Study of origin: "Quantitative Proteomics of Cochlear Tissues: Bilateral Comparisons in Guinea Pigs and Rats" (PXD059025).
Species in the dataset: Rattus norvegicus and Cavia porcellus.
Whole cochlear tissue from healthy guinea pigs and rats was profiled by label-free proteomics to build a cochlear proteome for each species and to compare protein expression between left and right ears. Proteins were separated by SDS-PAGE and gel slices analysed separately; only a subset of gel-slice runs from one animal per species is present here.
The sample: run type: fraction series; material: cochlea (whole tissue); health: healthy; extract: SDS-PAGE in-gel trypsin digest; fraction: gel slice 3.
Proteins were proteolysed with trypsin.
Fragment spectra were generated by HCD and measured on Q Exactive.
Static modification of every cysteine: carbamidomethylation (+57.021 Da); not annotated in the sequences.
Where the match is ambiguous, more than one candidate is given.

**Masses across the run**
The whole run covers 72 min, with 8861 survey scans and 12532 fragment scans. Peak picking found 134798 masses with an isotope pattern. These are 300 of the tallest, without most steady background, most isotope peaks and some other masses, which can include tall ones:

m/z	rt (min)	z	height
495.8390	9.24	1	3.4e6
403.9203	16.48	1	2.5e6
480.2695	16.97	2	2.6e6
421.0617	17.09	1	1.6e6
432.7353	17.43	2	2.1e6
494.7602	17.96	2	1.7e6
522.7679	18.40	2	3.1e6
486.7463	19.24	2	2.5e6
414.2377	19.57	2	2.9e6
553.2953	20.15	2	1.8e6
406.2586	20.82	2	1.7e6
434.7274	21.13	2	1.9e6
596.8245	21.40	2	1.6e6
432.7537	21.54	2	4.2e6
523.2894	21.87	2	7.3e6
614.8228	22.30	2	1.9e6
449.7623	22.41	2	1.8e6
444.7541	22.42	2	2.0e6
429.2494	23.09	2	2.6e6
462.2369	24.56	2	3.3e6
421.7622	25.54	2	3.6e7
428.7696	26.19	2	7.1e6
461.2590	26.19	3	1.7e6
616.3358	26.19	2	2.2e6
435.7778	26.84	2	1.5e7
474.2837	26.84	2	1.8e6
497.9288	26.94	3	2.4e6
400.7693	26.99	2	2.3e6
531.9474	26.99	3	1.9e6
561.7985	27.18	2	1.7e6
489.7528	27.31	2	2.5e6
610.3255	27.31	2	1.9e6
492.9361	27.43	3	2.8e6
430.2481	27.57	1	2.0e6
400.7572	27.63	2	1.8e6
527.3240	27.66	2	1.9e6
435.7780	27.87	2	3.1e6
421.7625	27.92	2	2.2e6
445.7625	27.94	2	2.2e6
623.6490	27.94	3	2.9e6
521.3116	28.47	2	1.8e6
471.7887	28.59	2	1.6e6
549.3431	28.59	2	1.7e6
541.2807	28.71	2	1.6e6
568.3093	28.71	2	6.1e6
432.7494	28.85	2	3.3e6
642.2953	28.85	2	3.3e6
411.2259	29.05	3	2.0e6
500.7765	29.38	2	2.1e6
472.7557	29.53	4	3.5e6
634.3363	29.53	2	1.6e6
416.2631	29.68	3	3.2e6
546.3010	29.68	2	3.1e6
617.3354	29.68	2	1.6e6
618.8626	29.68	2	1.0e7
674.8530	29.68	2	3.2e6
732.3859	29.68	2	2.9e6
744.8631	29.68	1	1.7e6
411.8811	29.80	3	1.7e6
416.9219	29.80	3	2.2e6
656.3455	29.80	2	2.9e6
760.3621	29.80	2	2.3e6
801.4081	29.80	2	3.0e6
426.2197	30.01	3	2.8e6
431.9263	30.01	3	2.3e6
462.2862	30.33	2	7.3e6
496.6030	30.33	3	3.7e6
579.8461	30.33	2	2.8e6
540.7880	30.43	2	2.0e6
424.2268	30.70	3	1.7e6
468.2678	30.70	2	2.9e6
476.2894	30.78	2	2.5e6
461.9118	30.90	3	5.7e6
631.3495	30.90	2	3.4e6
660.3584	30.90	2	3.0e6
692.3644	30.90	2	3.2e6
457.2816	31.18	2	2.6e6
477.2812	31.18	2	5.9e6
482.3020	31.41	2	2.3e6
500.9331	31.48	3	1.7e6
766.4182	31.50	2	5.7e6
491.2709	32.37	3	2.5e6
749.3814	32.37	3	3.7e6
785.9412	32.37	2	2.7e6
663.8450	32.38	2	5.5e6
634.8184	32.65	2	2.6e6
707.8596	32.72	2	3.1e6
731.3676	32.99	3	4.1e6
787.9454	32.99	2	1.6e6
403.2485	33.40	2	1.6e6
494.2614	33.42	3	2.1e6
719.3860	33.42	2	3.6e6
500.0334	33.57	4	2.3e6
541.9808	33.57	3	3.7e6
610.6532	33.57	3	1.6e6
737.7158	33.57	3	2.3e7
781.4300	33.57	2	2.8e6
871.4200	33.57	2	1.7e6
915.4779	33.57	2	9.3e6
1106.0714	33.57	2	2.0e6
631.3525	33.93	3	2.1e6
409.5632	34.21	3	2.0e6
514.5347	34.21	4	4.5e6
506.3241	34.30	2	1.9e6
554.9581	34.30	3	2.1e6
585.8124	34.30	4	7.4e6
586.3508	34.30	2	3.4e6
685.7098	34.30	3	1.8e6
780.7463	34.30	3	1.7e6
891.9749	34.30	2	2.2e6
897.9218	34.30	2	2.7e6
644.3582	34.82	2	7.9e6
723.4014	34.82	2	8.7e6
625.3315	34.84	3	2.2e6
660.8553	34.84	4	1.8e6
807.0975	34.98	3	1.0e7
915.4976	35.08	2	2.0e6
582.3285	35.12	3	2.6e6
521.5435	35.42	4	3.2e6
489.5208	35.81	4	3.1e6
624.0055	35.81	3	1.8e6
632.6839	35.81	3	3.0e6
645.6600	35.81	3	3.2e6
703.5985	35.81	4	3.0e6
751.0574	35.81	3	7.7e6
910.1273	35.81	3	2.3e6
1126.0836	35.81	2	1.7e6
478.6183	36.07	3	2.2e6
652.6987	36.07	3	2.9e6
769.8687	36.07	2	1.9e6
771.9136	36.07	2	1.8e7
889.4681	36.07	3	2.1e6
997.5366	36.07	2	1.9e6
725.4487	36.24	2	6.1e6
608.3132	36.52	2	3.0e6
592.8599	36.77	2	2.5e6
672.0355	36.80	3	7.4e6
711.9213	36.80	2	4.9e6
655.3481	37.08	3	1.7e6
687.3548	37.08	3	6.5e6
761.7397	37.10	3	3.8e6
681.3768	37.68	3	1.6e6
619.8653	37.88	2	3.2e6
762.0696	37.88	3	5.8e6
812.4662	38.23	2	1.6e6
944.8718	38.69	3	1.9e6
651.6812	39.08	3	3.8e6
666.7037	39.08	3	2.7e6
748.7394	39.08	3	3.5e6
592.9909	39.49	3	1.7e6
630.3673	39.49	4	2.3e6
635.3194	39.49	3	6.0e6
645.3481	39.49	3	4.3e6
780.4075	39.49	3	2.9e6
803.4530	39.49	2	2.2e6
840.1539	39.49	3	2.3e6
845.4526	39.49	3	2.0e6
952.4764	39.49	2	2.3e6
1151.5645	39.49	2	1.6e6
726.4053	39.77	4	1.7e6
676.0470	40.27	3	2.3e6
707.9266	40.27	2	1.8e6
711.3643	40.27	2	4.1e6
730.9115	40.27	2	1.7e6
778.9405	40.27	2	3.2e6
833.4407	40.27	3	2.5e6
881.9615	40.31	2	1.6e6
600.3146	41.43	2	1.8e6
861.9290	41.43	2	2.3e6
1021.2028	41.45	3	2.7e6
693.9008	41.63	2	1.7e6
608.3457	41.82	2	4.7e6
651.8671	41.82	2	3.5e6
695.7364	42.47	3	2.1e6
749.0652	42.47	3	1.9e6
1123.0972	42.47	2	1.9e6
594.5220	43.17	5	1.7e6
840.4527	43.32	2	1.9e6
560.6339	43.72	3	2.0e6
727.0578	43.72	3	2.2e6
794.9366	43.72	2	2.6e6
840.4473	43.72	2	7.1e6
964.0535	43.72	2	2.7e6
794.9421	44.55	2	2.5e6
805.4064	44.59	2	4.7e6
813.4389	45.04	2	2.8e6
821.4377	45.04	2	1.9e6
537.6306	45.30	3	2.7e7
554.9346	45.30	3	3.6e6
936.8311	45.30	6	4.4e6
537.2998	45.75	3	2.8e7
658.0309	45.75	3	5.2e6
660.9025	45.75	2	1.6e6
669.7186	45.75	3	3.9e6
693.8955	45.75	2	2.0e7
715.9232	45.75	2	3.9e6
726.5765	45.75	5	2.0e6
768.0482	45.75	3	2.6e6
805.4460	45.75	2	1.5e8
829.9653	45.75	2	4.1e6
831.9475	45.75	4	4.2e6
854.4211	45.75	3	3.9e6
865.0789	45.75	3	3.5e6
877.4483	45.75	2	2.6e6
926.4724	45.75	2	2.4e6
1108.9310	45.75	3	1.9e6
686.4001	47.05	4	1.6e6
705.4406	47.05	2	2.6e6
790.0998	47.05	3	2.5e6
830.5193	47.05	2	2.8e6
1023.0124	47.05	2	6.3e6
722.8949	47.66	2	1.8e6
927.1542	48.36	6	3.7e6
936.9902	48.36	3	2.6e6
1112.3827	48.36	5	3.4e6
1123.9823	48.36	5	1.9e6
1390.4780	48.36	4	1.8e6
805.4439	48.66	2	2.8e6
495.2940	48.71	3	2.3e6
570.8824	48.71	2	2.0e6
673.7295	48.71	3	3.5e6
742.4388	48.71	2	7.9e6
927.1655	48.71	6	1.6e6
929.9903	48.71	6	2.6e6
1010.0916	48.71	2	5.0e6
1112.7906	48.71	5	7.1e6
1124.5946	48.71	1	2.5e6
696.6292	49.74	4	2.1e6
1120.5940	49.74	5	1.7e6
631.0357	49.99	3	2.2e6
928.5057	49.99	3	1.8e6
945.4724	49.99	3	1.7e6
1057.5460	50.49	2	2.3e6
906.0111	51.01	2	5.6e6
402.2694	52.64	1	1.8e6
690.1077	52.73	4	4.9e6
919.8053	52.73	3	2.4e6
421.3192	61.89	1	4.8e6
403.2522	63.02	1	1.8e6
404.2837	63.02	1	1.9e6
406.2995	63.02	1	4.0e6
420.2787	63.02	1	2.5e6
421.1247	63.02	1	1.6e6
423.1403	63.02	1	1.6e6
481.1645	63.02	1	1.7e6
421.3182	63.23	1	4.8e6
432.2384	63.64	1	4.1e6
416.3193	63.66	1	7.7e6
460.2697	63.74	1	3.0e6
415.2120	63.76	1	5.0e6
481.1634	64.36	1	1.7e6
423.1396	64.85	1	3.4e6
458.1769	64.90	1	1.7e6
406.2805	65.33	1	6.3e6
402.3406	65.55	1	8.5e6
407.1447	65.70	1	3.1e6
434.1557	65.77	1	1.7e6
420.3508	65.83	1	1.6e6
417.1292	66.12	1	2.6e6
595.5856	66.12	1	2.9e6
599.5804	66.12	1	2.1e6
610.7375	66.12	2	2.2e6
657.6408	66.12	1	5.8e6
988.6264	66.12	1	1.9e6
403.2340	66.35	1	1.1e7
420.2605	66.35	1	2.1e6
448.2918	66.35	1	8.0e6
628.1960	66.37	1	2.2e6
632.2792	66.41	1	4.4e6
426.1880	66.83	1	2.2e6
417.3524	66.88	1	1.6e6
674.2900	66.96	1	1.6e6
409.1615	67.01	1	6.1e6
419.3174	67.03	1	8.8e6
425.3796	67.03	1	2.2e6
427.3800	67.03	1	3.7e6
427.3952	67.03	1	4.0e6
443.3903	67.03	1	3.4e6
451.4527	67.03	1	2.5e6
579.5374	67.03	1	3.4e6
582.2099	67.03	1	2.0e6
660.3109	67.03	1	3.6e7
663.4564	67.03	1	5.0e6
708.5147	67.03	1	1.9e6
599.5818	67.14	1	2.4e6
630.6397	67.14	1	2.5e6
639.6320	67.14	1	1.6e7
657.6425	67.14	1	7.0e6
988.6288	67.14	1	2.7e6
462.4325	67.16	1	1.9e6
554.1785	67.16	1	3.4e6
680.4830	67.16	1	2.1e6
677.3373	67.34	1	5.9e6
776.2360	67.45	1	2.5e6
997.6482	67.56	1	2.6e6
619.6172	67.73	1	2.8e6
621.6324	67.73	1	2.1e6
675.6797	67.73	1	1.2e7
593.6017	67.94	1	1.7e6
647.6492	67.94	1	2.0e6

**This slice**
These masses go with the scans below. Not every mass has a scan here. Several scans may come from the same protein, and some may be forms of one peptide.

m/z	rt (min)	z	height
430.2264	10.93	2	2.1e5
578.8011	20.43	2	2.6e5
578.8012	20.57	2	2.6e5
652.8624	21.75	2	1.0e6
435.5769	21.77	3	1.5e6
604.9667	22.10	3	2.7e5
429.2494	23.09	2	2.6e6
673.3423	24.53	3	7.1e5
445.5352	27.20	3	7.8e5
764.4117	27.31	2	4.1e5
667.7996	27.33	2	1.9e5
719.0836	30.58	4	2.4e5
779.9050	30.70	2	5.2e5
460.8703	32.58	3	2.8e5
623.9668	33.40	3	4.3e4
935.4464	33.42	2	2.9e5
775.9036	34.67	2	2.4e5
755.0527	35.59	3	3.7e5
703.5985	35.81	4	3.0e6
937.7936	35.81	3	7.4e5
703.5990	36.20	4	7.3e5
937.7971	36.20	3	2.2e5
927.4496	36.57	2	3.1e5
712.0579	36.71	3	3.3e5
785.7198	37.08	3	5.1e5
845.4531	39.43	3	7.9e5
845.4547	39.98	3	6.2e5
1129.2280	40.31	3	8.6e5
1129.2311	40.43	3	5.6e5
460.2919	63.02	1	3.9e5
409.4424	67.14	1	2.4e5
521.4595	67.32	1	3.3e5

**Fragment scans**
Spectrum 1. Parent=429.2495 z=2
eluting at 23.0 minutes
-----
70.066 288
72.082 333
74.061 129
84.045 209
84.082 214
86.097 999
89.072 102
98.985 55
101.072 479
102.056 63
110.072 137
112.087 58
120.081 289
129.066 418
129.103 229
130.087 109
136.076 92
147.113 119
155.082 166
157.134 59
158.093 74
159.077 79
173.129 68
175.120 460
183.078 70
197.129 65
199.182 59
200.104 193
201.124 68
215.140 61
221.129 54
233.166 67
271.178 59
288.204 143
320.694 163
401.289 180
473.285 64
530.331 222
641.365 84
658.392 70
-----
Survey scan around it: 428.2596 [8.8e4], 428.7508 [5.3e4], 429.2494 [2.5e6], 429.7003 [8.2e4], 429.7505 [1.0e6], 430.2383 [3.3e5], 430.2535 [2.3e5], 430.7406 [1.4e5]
Ion assignments:
  175.120 y1+
  288.204 y2+
  401.289 y3+
  530.331 y4+
  658.392 y5+
  129.066 b2+
  200.104 b3+
  158.093 y1-NH3+
  271.178 y2-NH3+
  641.365 y5-NH3+
  320.694 y5-H2O++
  101.072 a2+
  84.045 imm. E-H2O
  86.097 imm. L/I
  102.056 imm. E
  112.087 imm. R-NH3
Top candidate: AGAQELLR, confident, 99%
Protein: Gelsolin (GSN, H0VC89)

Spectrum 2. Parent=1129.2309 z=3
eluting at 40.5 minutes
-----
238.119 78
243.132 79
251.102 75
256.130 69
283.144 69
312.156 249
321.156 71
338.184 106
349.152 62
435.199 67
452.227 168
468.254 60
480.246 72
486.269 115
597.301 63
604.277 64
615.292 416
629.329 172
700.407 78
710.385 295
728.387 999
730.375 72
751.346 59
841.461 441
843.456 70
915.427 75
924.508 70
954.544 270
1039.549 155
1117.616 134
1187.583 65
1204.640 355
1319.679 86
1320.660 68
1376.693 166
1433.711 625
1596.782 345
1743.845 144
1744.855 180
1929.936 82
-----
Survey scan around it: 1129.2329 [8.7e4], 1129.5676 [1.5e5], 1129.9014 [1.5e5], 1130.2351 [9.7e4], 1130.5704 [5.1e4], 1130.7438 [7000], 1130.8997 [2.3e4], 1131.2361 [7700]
Ion assignments:
  338.184 y2+
  452.227 y3+
  615.292 y4+
  841.461 y6+
  954.544 y7+
  1117.616 y8+
  1204.640 y9+
  1319.679 y10+
  1376.693 y11+
  1433.711 y12+
  1596.782 y13+
  1743.845 y14+
  243.132 b2+
  629.329 b6+
  1039.549 b10+
  321.156 y2-NH3+
  435.199 y3-NH3+
  710.385 b7-H2O+
  238.119 internal PAS-H2O
  251.102 internal SY
  256.130 internal PAS
  312.156 internal PVD
  349.152 internal YGQ
  480.246 internal PVDPA
  604.277 internal PASYGQ
  1744.855 y14+ isotope
Top candidate: IEGSNKVPVDPASYGQFYGGDSYIILYNYR, confident, 99%
Protein: Gelsolin (GSN, H0VC89)

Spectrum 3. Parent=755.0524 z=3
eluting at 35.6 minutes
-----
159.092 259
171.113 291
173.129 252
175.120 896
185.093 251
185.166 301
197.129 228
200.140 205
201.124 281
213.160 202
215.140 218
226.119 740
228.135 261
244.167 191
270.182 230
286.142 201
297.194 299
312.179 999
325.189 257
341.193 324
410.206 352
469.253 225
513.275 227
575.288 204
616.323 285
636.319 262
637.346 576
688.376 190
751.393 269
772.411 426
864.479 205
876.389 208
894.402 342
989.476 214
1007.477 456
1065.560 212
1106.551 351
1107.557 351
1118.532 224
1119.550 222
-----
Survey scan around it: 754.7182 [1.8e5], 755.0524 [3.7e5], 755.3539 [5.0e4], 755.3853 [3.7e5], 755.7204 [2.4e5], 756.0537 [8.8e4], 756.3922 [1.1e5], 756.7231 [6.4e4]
Ion assignments:
  175.120 y1+
  312.179 y2+
  637.346 y5+
  751.393 y6+
  864.479 y7+
  636.319 b6+
  894.402 b8+
  1007.477 b9+
  1106.551 b10+
  876.389 b8-H2O+
  989.476 b9-H2O+
  325.189 internal LNP
  1107.557 b10+ isotope
Top candidate: EGAIHQEELVYELNPLDHR with an M+1 precursor, confident, 99%
Protein: Complement C4 (C4, P19069)

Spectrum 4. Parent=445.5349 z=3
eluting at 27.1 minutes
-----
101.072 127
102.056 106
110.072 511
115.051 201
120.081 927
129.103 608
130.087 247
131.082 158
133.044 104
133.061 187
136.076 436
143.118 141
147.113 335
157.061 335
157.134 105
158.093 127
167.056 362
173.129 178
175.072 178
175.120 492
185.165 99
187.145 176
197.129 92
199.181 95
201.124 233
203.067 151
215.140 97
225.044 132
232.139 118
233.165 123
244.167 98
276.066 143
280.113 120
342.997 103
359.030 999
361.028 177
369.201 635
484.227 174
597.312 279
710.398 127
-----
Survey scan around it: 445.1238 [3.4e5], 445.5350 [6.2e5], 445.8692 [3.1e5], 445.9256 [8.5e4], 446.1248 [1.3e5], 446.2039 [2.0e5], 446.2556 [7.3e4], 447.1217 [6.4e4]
Ion assignments:
  175.120 y1+
  232.139 y2+
  369.201 y3+
  484.227 y4+
  597.312 y5+
  710.398 y6+
  203.067 b2+
  158.093 y1-NH3+
  175.072 a2+
  110.072 imm. H
  120.081 imm. F
  133.044 imm. C(cam)
Top candidate: SDDCFILDHGR, confident, 99%
Protein: Gelsolin (GSN, H0VC89)

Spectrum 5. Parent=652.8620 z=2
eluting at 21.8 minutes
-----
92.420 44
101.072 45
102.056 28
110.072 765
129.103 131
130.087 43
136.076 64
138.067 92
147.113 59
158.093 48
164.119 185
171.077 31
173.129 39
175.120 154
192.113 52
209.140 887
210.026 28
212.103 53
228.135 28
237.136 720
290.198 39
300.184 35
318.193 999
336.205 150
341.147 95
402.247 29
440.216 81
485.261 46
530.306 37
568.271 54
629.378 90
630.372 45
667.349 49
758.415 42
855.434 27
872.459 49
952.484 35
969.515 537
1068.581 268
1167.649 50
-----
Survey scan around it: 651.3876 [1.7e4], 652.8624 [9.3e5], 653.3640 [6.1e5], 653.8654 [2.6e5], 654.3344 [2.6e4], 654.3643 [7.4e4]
Ion assignments:
  175.120 y1+
  402.247 y3+
  530.306 y4+
  629.378 y5+
  758.415 y6+
  872.459 y7+
  969.515 y8+
  485.261 y8++
  1068.581 y9+
  1167.649 y10+
  237.136 b2+
  336.205 b3+
  158.093 y1-NH3+
  855.434 y7-NH3+
  952.484 y8-NH3+
  318.193 b3-H2O+
  209.140 a2+
  212.103 internal PN
  228.135 internal VQ
  341.147 internal PNE
  440.216 internal VPNE
  568.271 internal PNEVQ
  101.072 imm. Q
  102.056 imm. E
  110.072 imm. H
Top candidate: HVVPNEVQVQR, confident, 99%
Protein: Gelsolin (GSN, H0VC89)

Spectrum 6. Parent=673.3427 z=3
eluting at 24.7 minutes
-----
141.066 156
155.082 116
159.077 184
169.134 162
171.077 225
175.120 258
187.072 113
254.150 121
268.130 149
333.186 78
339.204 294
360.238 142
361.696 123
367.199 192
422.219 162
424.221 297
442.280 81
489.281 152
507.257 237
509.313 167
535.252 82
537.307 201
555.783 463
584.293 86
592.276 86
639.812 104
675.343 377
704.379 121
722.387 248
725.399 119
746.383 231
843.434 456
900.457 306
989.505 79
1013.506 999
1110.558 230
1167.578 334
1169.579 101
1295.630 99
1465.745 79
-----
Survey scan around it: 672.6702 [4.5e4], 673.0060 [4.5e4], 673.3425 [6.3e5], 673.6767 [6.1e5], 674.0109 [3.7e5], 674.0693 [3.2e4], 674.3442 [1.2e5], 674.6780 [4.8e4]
Ion assignments: no ion series assigned
Top candidate: no peptide assigned

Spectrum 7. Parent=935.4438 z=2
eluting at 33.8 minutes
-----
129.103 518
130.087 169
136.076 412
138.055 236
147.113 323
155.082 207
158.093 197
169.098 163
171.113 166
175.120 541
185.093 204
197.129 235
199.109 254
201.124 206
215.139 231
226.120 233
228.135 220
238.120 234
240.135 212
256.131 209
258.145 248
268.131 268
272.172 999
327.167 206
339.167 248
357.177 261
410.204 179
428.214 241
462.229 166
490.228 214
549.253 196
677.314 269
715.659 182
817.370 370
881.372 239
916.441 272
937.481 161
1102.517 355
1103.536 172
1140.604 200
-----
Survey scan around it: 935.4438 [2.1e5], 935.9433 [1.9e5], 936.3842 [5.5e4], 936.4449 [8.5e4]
Ion assignments:
  147.113 y1+
  549.253 y5+
  677.314 y7+
  881.372 y9+
  199.109 b2+
  357.177 b4+
  428.214 b5+
  129.103 y1-H2O+
  130.087 y1-NH3+
  817.370 y9-CH4SO+
  916.441 y10-CH4SO+
  1102.517 y11-CH4SO+
  268.131 b3-H2O+
  339.167 b4-H2O+
  410.204 b5-H2O+
  171.113 a2+
  258.145 a3+
  238.120 internal PSA-H2O
  256.131 internal PSA
  327.167 internal PSAA
  490.228 internal PSAAY
  136.076 imm. Y
Top candidate: TPSAAYLWVGM(ox)GASDAEK, probable, 90%
Protein: Gelsolin (GSN, H0VC89)

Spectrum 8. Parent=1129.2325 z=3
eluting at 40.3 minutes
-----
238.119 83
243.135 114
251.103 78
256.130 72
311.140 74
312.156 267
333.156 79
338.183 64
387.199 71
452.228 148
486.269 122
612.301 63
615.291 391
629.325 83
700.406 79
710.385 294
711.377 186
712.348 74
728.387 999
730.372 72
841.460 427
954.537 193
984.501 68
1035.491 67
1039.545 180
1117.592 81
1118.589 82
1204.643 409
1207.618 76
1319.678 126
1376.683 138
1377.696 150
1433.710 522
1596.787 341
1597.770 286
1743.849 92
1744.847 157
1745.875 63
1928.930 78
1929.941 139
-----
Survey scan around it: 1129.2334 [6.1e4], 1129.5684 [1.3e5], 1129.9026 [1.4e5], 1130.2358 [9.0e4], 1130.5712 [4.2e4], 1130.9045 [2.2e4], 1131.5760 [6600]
Same precursor as scan 2 and at about the same time. The peaks in common include scan 2's y7+, y8+, y9+, y10+, y11+, y12+, y13+ and y14+.
Ion assignments:
  338.183 y2+
  452.228 y3+
  615.291 y4+
  841.460 y6+
  954.537 y7+
  1117.592 y8+
  1204.643 y9+
  1319.678 y10+
  1376.683 y11+
  1433.710 y12+
  1596.787 y13+
  1743.849 y14+
  1928.930 y16+
  243.135 b2+
  629.325 b6+
  728.387 b7+
  1039.545 b10+
  1207.618 b12+
  612.301 b6-NH3+
  710.385 b7-H2O+
  711.377 b7-NH3+
  1118.589 b11-H2O+
  1597.770 b29-NH3++
  700.406 a7+
  238.119 internal PAS-H2O
  251.103 internal SY
  256.130 internal PAS
  311.140 internal FY
  312.156 internal PVD
  333.156 internal GQF
  387.199 internal GSNK
  1377.696 y11+ isotope
  1744.847 y14+ isotope
  1929.941 y16+ isotope
Top candidate: IEGSNKVPVDPASYGQFYGGDSYIILYNYR, confident, 99%
Protein: Gelsolin (GSN, H0VC89)

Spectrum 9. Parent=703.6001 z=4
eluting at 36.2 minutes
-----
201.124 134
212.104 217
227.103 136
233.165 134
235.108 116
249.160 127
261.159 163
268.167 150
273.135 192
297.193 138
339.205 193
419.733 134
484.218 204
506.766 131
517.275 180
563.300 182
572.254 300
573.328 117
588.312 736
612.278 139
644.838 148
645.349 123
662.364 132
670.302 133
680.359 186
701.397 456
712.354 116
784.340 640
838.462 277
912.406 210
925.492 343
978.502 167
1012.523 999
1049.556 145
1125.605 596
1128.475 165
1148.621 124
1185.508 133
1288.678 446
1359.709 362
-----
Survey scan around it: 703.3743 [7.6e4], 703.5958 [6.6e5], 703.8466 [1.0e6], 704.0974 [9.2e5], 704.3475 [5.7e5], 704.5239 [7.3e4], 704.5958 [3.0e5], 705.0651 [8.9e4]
Ion assignments:
  517.275 y4+
  588.312 y5+
  701.397 y6+
  838.462 y7+
  419.733 y7++
  925.492 y8+
  1012.523 y9+
  506.766 y9++
  1125.605 y10+
  563.300 y10++
  1288.678 y11+
  644.838 y11++
  1359.709 y12+
  680.359 y12++
  572.254 b4+
  784.340 b6+
  912.406 b7+
  1128.475 b9+
  1185.508 b10+
  273.135 a2+
  201.124 internal LS
  212.104 internal GPG
  235.108 internal AY
  268.167 internal PGL
  339.205 internal PGLA
  484.218 internal RDPD
Top candidate: NWRDPDQTDGPGLAYLSSHIANVER, confident, 99%
Protein: Gelsolin (GSN, H0VC89)

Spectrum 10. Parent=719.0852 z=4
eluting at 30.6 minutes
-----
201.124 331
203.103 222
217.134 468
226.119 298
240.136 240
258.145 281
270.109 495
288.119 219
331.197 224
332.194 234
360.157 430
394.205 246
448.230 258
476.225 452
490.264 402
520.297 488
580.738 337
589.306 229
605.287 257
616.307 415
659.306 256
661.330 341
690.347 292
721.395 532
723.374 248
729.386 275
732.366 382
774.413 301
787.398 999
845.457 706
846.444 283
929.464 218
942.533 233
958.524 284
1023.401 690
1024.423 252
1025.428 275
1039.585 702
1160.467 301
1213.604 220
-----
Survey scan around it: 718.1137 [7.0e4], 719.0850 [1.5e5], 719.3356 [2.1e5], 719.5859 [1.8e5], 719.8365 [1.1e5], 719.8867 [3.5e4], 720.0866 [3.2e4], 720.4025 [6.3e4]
Ion assignments:
  332.194 y3+
  490.264 y5+
  605.287 y6+
  1023.401 y10+
  1160.467 y11+
  580.738 y11++
  258.145 y2-NH3+
Top candidate: VPFDAATLHTSTAMAAQHGMDDDGTGQK, possible, 60%
Protein: Gelsolin (GSN, H0VC89), if the peptide is right

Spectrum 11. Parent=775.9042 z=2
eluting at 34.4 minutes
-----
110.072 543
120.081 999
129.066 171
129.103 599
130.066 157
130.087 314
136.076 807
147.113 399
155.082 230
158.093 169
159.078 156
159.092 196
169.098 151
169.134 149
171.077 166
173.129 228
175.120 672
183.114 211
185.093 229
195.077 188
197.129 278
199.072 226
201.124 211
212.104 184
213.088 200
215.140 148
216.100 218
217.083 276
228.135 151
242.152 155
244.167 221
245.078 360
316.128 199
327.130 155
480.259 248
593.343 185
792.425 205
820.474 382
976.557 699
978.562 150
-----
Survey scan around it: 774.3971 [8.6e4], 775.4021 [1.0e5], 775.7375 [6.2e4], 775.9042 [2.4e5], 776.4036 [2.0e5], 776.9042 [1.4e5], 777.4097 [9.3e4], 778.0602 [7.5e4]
Ion assignments:
  175.120 y1+
  480.259 y4+
  593.343 y5+
  820.474 y7+
  976.557 y9+
  158.093 y1-NH3+
  213.088 b2-H2O+
  120.081 imm. F
Top candidate: ETDTQGVNLLFASR, probable, 90%
Protein: Complement C4 (C4, P19069)

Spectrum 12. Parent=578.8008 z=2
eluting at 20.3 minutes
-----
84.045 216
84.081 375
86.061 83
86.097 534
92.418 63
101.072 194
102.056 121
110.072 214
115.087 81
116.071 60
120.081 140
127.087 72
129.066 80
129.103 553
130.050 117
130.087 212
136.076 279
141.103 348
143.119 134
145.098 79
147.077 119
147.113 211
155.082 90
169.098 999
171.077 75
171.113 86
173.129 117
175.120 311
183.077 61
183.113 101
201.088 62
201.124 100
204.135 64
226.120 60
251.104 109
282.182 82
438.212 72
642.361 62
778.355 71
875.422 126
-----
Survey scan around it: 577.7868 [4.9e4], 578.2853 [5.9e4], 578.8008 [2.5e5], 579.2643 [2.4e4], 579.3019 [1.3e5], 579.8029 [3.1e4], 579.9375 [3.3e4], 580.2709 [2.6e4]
Ion assignments:
  147.113 y1+
  778.355 y8+
  875.422 y9+
  438.212 y9++
  169.098 b2+
  282.182 b3+
  129.103 y1-H2O+
  130.087 y1-NH3+
  201.124 y2-NH3+
  141.103 a2+
  226.120 internal PAG
  84.045 imm. E-H2O
  84.081 imm. K-NH3
  86.097 imm. L/I
  102.056 imm. E
Top candidate: PALPAGSEDTAK, likely, 75%
Protein: Gelsolin (GSN, H0VC89), if the peptide is right

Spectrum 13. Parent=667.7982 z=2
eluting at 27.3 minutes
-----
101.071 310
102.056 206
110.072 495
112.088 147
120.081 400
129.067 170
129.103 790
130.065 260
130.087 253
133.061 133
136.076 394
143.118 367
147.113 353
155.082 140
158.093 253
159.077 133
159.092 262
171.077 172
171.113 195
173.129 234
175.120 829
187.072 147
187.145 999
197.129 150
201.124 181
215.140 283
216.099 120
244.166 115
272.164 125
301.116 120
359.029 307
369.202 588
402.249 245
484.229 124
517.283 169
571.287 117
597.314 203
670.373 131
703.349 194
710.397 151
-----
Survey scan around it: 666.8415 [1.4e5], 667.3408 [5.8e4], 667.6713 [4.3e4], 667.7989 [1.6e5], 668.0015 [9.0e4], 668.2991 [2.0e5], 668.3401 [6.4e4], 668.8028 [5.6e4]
Same neutral mass as scan 4, in a different charge state and at about the same time. Shared peaks include scan 4's y1+, y3+, y4+, y5+ and y6+.
Ion assignments:
  175.120 y1+
  369.202 y3+
  484.229 y4+
  597.314 y5+
  710.397 y6+
  158.093 y1-NH3+
  110.072 imm. H
  112.088 imm. R-NH3
  120.081 imm. F
Top candidate: SDDCFILDHGR, confident, 99%
Protein: Gelsolin (GSN, H0VC89)

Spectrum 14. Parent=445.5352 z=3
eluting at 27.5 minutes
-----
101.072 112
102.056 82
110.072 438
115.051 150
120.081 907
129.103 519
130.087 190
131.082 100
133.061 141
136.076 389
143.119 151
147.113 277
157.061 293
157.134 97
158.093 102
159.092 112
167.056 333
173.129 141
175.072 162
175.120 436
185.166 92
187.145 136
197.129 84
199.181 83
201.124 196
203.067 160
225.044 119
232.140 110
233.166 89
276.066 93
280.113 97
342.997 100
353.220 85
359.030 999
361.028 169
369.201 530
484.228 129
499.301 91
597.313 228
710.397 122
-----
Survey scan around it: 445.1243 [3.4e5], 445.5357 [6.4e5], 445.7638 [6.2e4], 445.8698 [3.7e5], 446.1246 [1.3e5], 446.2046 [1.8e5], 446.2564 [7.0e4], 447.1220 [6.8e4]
The same precursor as scan 4 and at about the same time. The peaks in common include that scan's b2+, y1+, y2+, y3+, y4+, y5+ and y6+.
Ion assignments:
  175.120 y1+
  232.140 y2+
  369.201 y3+
  484.228 y4+
  597.313 y5+
  710.397 y6+
  203.067 b2+
  158.093 y1-NH3+
  175.072 a2+
  110.072 imm. H
  120.081 imm. F
Top candidate: SDDCFILDHGR, confident, 99%
Protein: Gelsolin (GSN, H0VC89)

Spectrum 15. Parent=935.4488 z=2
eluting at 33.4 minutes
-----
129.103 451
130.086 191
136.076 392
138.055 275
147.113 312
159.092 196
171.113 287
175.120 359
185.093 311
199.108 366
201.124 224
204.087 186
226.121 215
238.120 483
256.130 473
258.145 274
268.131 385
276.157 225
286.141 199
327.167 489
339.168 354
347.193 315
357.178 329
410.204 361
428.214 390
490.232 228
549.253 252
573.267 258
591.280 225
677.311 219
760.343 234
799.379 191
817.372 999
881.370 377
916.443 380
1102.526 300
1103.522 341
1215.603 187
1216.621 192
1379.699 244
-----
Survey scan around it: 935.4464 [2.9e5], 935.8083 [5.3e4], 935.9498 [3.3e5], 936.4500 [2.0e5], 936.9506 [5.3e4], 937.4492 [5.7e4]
Same precursor as scan 7 and at about the same time. Shared peaks include scan 7's b2+, b4+, b5+, y1+, y5+, y7+ and y9+.
Ion assignments:
  147.113 y1+
  276.157 y2+
  347.193 y3+
  549.253 y5+
  677.311 y7+
  881.370 y9+
  199.108 b2+
  286.141 b3+
  357.178 b4+
  428.214 b5+
  591.280 b6+
  129.103 y1-H2O+
  130.086 y1-NH3+
  817.372 y9-CH4SO+
  916.443 y10-CH4SO+
  1102.526 y11-CH4SO+
  1215.603 y12-CH4SO+
  268.131 b3-H2O+
  339.168 b4-H2O+
  410.204 b5-H2O+
  573.267 b6-H2O+
  171.113 a2+
  258.145 a3+
  185.093 internal PS
  238.120 internal PSA-H2O
  256.130 internal PSA
  327.167 internal PSAA
  490.232 internal PSAAY
  136.076 imm. Y
  159.092 imm. W
  1103.522 y11-CH4SO+ isotope
Top candidate: TPSAAYLWVGM(ox)GASDAEK, confident, 99%
Protein: Gelsolin (GSN, H0VC89)

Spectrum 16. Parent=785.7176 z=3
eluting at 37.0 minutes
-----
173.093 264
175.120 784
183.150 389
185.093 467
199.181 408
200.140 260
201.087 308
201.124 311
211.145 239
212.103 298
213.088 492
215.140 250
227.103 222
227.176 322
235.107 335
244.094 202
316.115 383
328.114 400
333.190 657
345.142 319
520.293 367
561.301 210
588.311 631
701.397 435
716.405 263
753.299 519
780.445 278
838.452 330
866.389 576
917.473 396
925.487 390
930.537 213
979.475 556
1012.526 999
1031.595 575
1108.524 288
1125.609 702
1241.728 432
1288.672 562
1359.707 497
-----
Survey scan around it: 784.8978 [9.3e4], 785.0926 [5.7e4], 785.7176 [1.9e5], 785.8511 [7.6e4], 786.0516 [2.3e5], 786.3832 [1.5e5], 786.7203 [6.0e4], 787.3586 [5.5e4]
Compared with scan 9, this peptide measures about 456.24 Da lighter. Shared peaks include scan 9's y5+, y6+, y7+, y8+, y9+, y10+, y11+ and y12+.
Ion assignments:
  175.120 y1+
  588.311 y5+
  701.397 y6+
  838.452 y7+
  925.487 y8+
  1012.526 y9+
  1125.609 y10+
  1288.672 y11+
  1359.707 y12+
  213.088 b2+
  328.114 b3+
  185.093 a2+
  201.124 internal LS
  212.103 internal GPG
  235.107 internal AY
  244.094 internal DQ
  345.142 internal DQT
Top candidate: DPDQTDGPGLAYLSSHIANVER, confident, 99%
Protein: Gelsolin (GSN, H0VC89)

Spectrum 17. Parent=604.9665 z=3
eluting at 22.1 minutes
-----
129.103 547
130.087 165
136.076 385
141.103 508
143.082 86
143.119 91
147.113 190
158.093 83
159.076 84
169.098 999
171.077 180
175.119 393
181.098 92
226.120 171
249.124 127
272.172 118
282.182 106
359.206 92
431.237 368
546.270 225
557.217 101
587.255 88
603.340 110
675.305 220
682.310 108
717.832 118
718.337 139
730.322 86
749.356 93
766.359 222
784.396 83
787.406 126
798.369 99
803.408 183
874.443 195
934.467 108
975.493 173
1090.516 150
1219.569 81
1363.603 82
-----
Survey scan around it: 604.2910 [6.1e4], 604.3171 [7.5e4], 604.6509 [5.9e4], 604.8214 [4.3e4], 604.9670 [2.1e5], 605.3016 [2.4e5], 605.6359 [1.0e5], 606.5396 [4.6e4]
Ion assignments:
  175.119 y1+
  431.237 y4+
  546.270 y5+
  675.305 y6+
  803.408 y7+
  874.443 y8+
  975.493 y9+
  1090.516 y10+
  1219.569 y11+
  1363.603 y13+
  682.310 y13++
  717.832 y14++
  766.359 y15++
  169.098 b2+
  282.182 b3+
  158.093 y1-NH3+
  718.337 b15-H2O++
  141.103 a2+
  143.082 internal AA
  226.120 internal PAG
Top candidate: PALPAGSEDTAKEDAANR, confident, 99%
Protein: Gelsolin (GSN, H0VC89)

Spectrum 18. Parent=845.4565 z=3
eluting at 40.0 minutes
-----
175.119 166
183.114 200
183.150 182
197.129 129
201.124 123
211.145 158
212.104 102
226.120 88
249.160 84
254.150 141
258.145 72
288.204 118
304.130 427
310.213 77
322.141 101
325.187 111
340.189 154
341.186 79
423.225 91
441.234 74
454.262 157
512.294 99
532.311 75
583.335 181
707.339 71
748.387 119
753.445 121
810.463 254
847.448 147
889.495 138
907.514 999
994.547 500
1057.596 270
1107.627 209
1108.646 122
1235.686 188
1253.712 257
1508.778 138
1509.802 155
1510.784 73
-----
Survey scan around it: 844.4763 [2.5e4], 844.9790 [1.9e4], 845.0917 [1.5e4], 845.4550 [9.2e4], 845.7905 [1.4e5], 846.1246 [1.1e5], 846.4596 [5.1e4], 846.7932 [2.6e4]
Ion assignments:
  175.119 y1+
  288.204 y2+
  512.294 y4+
  583.335 y5+
  753.445 y7+
  810.463 y8+
  907.514 y9+
  454.262 y9++
  994.547 y10+
  1107.627 y11+
  1235.686 y13+
  1508.778 y16+
  201.124 b2+
  889.495 y9-H2O+
  183.114 b2-H2O+
  254.150 b3-H2O+
  341.186 b4-H2O+
  183.150 internal PL-CO
  211.145 internal PL
  212.104 internal NP
  258.145 internal LGS
  325.187 internal NPL
  340.189 internal PLE
  441.234 internal PLET
Top candidate: VTASNPLETLGSEGALSPGGIASHLR, probable, 90%
Protein: Complement C4 (C4, P19069)

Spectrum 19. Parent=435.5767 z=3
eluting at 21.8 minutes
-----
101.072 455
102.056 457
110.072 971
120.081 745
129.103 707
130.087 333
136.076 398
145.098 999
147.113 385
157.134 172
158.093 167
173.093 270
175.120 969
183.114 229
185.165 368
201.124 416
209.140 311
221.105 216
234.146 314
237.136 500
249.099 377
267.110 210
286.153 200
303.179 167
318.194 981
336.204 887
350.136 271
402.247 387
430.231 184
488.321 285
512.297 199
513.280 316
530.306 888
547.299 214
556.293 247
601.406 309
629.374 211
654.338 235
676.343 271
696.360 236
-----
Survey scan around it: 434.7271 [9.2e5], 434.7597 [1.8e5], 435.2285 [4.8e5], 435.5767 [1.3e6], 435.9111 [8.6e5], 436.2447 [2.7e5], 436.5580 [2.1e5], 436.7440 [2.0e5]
Same neutral mass as scan 5, in a different charge state and at about the same time. Shared peaks include that scan's b2+, b3+, y1+, y3+, y4+ and y5+.
Ion assignments:
  175.120 y1+
  303.179 y2+
  402.247 y3+
  530.306 y4+
  629.374 y5+
  237.136 b2+
  336.204 b3+
  547.299 b5+
  676.343 b6+
  158.093 y1-NH3+
  286.153 y2-NH3+
  512.297 y4-H2O+
  513.280 y4-NH3+
  318.194 b3-H2O+
  209.140 a2+
  101.072 imm. Q
  102.056 imm. E
  110.072 imm. H
Top candidate: HVVPNEVQVQR, confident, 99%
Protein: Gelsolin (GSN, H0VC89)

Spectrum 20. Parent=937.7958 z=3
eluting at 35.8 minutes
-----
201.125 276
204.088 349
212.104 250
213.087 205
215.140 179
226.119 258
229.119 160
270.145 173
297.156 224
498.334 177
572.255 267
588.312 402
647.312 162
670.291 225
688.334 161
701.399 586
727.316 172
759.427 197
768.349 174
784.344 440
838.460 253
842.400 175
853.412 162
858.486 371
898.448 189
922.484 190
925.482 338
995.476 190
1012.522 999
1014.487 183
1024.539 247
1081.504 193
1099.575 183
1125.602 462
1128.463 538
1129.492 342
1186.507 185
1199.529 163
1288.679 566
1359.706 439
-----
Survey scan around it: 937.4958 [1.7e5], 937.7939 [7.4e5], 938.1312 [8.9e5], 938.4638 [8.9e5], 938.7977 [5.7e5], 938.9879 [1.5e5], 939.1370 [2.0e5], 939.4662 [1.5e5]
Same neutral mass as scan 9, at another charge and at about the same time. The peaks in common include that scan's y5+, y6+, y7+, y8+, y9+, y10+, y11+ and y12+.
Ion assignments:
  588.312 y5+
  701.399 y6+
  838.460 y7+
  925.482 y8+
  1012.522 y9+
  1125.602 y10+
  1288.679 y11+
  1359.706 y12+
  229.119 b3++
  572.255 b4+
  784.344 b6+
  1128.463 b9+
  670.291 b12++
  995.476 y9-NH3+
  201.125 internal LS
  212.104 internal GPG
  213.087 internal DP
Top candidate: NWRDPDQTDGPGLAYLSSHIANVER, confident, 99%
Protein: Gelsolin (GSN, H0VC89)

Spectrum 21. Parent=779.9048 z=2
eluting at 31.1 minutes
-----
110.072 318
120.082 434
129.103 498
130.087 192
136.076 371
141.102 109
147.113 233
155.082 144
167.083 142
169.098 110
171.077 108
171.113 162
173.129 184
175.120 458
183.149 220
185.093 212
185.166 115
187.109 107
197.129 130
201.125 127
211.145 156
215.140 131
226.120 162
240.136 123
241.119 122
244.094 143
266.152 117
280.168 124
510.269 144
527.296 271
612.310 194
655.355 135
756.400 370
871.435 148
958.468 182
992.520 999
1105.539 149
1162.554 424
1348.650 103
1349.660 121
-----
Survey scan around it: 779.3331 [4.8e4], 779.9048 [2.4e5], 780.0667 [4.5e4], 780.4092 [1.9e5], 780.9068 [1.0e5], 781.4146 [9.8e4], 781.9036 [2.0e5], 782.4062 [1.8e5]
Ion assignments:
  175.120 y1+
  756.400 b8+
  871.435 b9+
  958.468 b10+
  129.103 a2+
Top candidate: VGEGLGSRDSLSPER, likely, 75%
Protein: A disintegrin and metalloproteinase with thrombospondin motifs 4 (ADAMTS4, A0A286XKA2), if the peptide is right

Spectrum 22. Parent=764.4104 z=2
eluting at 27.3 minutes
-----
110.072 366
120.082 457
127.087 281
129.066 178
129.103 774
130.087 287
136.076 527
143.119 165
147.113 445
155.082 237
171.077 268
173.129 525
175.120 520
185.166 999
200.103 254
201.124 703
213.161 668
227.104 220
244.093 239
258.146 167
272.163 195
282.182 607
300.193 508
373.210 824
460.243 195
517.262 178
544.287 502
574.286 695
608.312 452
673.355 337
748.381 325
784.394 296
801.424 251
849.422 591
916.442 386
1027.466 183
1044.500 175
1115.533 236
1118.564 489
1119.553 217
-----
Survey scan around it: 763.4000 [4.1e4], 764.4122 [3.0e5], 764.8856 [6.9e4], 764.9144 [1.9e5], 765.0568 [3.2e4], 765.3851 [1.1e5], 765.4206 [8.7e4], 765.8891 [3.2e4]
Ion assignments:
  147.113 y1+
  373.210 y3+
  460.243 y4+
  517.262 y5+
  574.286 y6+
  673.355 y7+
  916.442 y9+
  1044.500 y10+
  1115.533 y11+
  213.161 b2+
  300.193 b3+
  129.103 y1-H2O+
  130.087 y1-NH3+
  258.146 y2-H2O+
  784.394 y8-NH3+
  1027.466 y10-NH3+
  282.182 b3-H2O+
  185.166 a2+
  173.129 internal LS-CO
  200.103 internal AQ
  201.124 internal LS
  227.104 internal PE
  244.093 internal QD
  272.163 internal SLA
Top candidate: VLSLAQDQVGGSPEK, confident, 99%
Protein: Complement C4 (C4, P19069)

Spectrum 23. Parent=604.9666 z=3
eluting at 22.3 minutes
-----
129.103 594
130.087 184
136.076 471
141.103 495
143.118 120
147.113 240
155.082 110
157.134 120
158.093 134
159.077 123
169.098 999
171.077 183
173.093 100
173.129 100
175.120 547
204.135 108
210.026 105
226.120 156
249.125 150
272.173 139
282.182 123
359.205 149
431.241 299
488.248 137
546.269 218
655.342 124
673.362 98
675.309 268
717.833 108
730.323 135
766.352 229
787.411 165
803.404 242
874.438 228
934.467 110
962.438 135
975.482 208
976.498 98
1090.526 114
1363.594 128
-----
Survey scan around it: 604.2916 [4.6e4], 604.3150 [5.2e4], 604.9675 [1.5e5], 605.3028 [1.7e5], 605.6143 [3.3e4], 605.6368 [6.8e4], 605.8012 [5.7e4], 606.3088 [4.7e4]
The same precursor as scan 17 and at about the same time. Recurring here: scan 17's y6+, y7+, y8+, y9+, y10+, y13+, y14++ and y15++.
Ion assignments:
  175.120 y1+
  431.241 y4+
  546.269 y5+
  675.309 y6+
  803.404 y7+
  874.438 y8+
  975.482 y9+
  488.248 y9++
  1090.526 y10+
  1363.594 y13+
  717.833 y14++
  766.352 y15++
  169.098 b2+
  282.182 b3+
  158.093 y1-NH3+
  141.103 a2+
  155.082 internal TA-H2O
  173.093 internal TA
  226.120 internal PAG
Top candidate: PALPAGSEDTAKEDAANR, confident, 99%
Protein: Gelsolin (GSN, H0VC89)

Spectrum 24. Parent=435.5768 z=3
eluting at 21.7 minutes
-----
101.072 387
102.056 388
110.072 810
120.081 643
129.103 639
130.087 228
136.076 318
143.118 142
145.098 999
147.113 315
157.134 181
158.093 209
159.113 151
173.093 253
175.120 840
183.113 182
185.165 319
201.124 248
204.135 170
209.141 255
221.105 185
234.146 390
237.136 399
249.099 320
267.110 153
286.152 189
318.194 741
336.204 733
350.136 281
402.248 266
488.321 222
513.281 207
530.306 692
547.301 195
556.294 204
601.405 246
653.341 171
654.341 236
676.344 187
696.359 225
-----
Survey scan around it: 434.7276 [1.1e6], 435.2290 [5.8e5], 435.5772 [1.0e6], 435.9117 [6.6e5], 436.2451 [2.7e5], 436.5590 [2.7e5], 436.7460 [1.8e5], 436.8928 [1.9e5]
The same precursor as scan 19 and at about the same time. Shared peaks include scan 19's b2+, b3+, b5+, b6+, y1+, y3+ and y4+.
Ion assignments:
  175.120 y1+
  402.248 y3+
  530.306 y4+
  237.136 b2+
  336.204 b3+
  547.301 b5+
  676.344 b6+
  158.093 y1-NH3+
  286.152 y2-NH3+
  513.281 y4-NH3+
  318.194 b3-H2O+
  209.141 a2+
  101.072 imm. Q
  102.056 imm. E
  110.072 imm. H
Top candidate: HVVPNEVQVQR, confident, 99%
Protein: Gelsolin (GSN, H0VC89)

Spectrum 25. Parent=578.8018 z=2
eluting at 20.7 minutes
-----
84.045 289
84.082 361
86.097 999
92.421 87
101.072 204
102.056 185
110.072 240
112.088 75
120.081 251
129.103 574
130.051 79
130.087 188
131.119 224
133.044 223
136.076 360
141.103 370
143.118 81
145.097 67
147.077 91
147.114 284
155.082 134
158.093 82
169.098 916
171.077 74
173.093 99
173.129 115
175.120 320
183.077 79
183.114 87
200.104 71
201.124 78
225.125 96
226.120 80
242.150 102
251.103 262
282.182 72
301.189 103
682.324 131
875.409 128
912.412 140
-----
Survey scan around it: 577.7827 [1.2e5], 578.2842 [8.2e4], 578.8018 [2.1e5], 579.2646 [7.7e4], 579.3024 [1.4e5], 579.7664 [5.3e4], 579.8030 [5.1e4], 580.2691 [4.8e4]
Compared with scan 17, the neutral mass is about 656.29 Da lighter. Recurring here: that scan's b2+ and b3+. Moved by the same mass: scan 17's y7+ to 147.114 (y1+ here).
Ion assignments:
  147.114 y1+
  875.409 y9+
  169.098 b2+
  282.182 b3+
  129.103 y1-H2O+
  130.087 y1-NH3+
  201.124 y2-NH3+
  301.189 y3-H2O+
  141.103 a2+
  226.120 internal PAG
  84.045 imm. E-H2O
  84.082 imm. K-NH3
  86.097 imm. L/I
  102.056 imm. E
Top candidate: PALPAGSEDTAK, possible, 50%
Protein: Gelsolin (GSN, H0VC89), if the peptide is right

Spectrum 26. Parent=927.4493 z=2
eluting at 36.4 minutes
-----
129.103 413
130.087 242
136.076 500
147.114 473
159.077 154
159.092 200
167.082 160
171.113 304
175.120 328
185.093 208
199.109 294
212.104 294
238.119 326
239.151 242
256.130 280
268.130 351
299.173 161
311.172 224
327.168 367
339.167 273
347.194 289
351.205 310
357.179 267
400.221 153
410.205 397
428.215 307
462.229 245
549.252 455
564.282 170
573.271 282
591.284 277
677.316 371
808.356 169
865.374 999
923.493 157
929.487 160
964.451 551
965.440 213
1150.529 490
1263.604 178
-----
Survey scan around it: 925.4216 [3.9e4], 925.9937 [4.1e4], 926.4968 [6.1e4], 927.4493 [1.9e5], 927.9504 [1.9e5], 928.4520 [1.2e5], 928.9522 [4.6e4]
Relative to scan 7, the neutral mass is about 15.99 Da lighter. The peaks in common include that scan's b2+, b4+, b5+, y1+, y5+ and y7+. Moved by the same mass: that scan's y9+ to 865.374.
Ion assignments:
  147.114 y1+
  347.194 y3+
  462.229 y4+
  549.252 y5+
  677.316 y7+
  808.356 y8+
  865.374 y9+
  964.451 y10+
  1150.529 y11+
  1263.604 y12+
  199.109 b2+
  357.179 b4+
  428.215 b5+
  591.284 b6+
  129.103 y1-H2O+
  130.087 y1-NH3+
  268.130 b3-H2O+
  339.167 b4-H2O+
  410.205 b5-H2O+
  573.271 b6-H2O+
  171.113 a2+
  400.221 a5+
  159.077 internal SA
  167.082 internal PS-H2O
  185.093 internal PS
  238.119 internal PSA-H2O
  256.130 internal PSA
  327.168 internal PSAA
  136.076 imm. Y
  159.092 imm. W
Top candidate: TPSAAYLWVGMGASDAEK, confident, 99%
Protein: Gelsolin (GSN, H0VC89)

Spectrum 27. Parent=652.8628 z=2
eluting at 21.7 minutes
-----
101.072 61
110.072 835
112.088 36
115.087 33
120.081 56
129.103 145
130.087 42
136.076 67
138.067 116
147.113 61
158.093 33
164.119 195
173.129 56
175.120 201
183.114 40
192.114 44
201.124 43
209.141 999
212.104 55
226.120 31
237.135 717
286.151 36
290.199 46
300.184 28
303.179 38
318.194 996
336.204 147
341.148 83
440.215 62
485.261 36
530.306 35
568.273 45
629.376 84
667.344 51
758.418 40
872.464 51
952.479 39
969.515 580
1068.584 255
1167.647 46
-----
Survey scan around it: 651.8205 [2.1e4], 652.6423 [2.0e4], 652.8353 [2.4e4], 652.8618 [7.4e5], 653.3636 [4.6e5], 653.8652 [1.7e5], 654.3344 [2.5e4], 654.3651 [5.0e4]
Same precursor as scan 5 and at about the same time. Recurring here: that scan's y4+, y5+, y6+, y7+, y8+, y8++, y9+ and y10+.
Ion assignments:
  175.120 y1+
  303.179 y2+
  530.306 y4+
  629.376 y5+
  758.418 y6+
  872.464 y7+
  969.515 y8+
  485.261 y8++
  1068.584 y9+
  1167.647 y10+
  237.135 b2+
  336.204 b3+
  158.093 y1-NH3+
  286.151 y2-NH3+
  318.194 b3-H2O+
  209.141 a2+
  212.104 internal PN
  341.148 internal PNE
  440.215 internal VPNE
  568.273 internal PNEVQ
  667.344 internal PNEVQV
  101.072 imm. Q
  110.072 imm. H
  112.088 imm. R-NH3
Top candidate: HVVPNEVQVQR, confident, 99%
Protein: Gelsolin (GSN, H0VC89)

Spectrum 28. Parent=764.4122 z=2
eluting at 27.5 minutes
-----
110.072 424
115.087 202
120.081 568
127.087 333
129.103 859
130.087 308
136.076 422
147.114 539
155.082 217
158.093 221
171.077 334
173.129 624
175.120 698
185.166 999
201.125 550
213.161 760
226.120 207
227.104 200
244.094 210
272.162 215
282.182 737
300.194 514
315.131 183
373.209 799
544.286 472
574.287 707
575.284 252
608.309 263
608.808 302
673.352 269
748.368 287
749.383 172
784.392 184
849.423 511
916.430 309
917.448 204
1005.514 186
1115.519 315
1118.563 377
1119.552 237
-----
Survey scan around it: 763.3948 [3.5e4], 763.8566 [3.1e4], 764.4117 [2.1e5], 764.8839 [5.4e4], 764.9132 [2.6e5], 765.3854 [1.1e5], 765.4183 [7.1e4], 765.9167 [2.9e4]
The same precursor as scan 22 and at about the same time. Recurring here: that scan's b2+, b3+, y1+, y3+, y6+, y7+, y9+ and y11+.
Ion assignments:
  147.114 y1+
  373.209 y3+
  574.287 y6+
  673.352 y7+
  916.430 y9+
  1115.519 y11+
  213.161 b2+
  300.194 b3+
  129.103 y1-H2O+
  130.087 y1-NH3+
  784.392 y8-NH3+
  282.182 b3-H2O+
  185.166 a2+
  272.162 internal SLA
  315.131 internal AQD
Top candidate: VLSLAQDQVGGSPEK, confident, 99%
Protein: Complement C4 (C4, P19069)

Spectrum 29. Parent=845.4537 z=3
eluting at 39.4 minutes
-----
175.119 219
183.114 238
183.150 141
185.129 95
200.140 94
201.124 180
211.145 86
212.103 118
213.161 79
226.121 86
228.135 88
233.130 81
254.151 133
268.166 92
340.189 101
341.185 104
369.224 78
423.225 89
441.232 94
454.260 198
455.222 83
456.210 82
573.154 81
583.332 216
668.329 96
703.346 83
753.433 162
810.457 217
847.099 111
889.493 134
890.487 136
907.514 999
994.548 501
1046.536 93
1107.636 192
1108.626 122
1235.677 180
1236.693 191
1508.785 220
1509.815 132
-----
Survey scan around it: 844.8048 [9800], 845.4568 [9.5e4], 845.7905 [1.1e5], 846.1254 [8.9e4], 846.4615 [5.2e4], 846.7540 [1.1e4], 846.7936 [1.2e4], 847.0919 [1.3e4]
The same precursor as scan 18. Recurring here: scan 18's y7+, y8+, y9+, y9++, y10+, y11+, y13+ and y16+.
Ion assignments:
  175.119 y1+
  583.332 y5+
  753.433 y7+
  810.457 y8+
  907.514 y9+
  454.260 y9++
  994.548 y10+
  1107.636 y11+
  1235.677 y13+
  1508.785 y16+
  201.124 b2+
  890.487 y9-NH3+
  183.114 b2-H2O+
  254.151 b3-H2O+
  341.185 b4-H2O+
  455.222 b5-H2O+
  456.210 b5-NH3+
  183.150 internal PL-CO
  185.129 internal AL
  211.145 internal PL
  212.103 internal NP
  228.135 internal GGI
  340.189 internal PLE
  441.232 internal PLET
Top candidate: VTASNPLETLGSEGALSPGGIASHLR, probable, 90%
Protein: Complement C4 (C4, P19069)

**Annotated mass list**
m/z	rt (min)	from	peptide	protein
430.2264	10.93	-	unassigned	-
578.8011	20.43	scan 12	PALPAGSEDTAK (uncertain)	GSN, if the peptide is right
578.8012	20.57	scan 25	PALPAGSEDTAK (uncertain)	GSN, if the peptide is right
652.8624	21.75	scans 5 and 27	HVVPNEVQVQR	GSN
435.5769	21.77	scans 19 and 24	HVVPNEVQVQR	GSN
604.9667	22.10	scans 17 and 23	PALPAGSEDTAKEDAANR	GSN
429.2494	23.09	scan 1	AGAQELLR	GSN
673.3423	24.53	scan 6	unassigned	-
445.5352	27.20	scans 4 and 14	SDDCFILDHGR	GSN
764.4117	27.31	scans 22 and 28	VLSLAQDQVGGSPEK	C4
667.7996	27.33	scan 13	SDDCFILDHGR	GSN
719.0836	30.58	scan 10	VPFDAATLHTSTAMAAQHGMDDDGTGQK (uncertain)	GSN, if the peptide is right
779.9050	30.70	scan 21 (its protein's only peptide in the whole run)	VGEGLGSRDSLSPER (uncertain)	ADAMTS4, if the peptide is right (rests on one peptide)
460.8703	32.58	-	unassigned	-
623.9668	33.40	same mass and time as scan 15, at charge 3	TPSAAYLWVGM(ox)GASDAEK	GSN
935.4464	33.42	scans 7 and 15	TPSAAYLWVGM(ox)GASDAEK	GSN
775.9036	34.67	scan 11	ETDTQGVNLLFASR	C4
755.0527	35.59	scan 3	EGAIHQEELVYELNPLDHR with an M+1 precursor	C4
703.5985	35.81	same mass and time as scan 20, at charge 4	NWRDPDQTDGPGLAYLSSHIANVER	GSN
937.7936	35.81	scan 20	NWRDPDQTDGPGLAYLSSHIANVER	GSN
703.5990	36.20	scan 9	NWRDPDQTDGPGLAYLSSHIANVER	GSN
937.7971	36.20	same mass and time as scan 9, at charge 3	NWRDPDQTDGPGLAYLSSHIANVER	GSN
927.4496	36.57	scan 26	TPSAAYLWVGMGASDAEK	GSN
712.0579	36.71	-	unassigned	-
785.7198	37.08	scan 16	DPDQTDGPGLAYLSSHIANVER	GSN
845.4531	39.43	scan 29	VTASNPLETLGSEGALSPGGIASHLR	C4
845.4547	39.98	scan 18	VTASNPLETLGSEGALSPGGIASHLR	C4
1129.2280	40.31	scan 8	IEGSNKVPVDPASYGQFYGGDSYIILYNYR	GSN
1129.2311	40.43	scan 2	IEGSNKVPVDPASYGQFYGGDSYIILYNYR	GSN
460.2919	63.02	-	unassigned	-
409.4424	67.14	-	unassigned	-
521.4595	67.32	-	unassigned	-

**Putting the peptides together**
- Scans 1, 2, 4, 5, 7, 8, 9, 13, 14, 15, 16, 17, 19, 20, 23, 24, 26 and 27: 8 peptides of Gelsolin (GSN, H0VC89). These scans cover residues 171-181, 271-288, 321-331, 388-412, 445-474 and 591-616 of its 775 residues. Scans 10, 12 and 25 may belong here too.
- Scans 3, 11, 18, 22, 28 and 29: 4 peptides of Complement C4 (C4, P19069). These scans cover residues 124-137, 933-951, 977-1002 and 1082-1096 of its 1742 residues.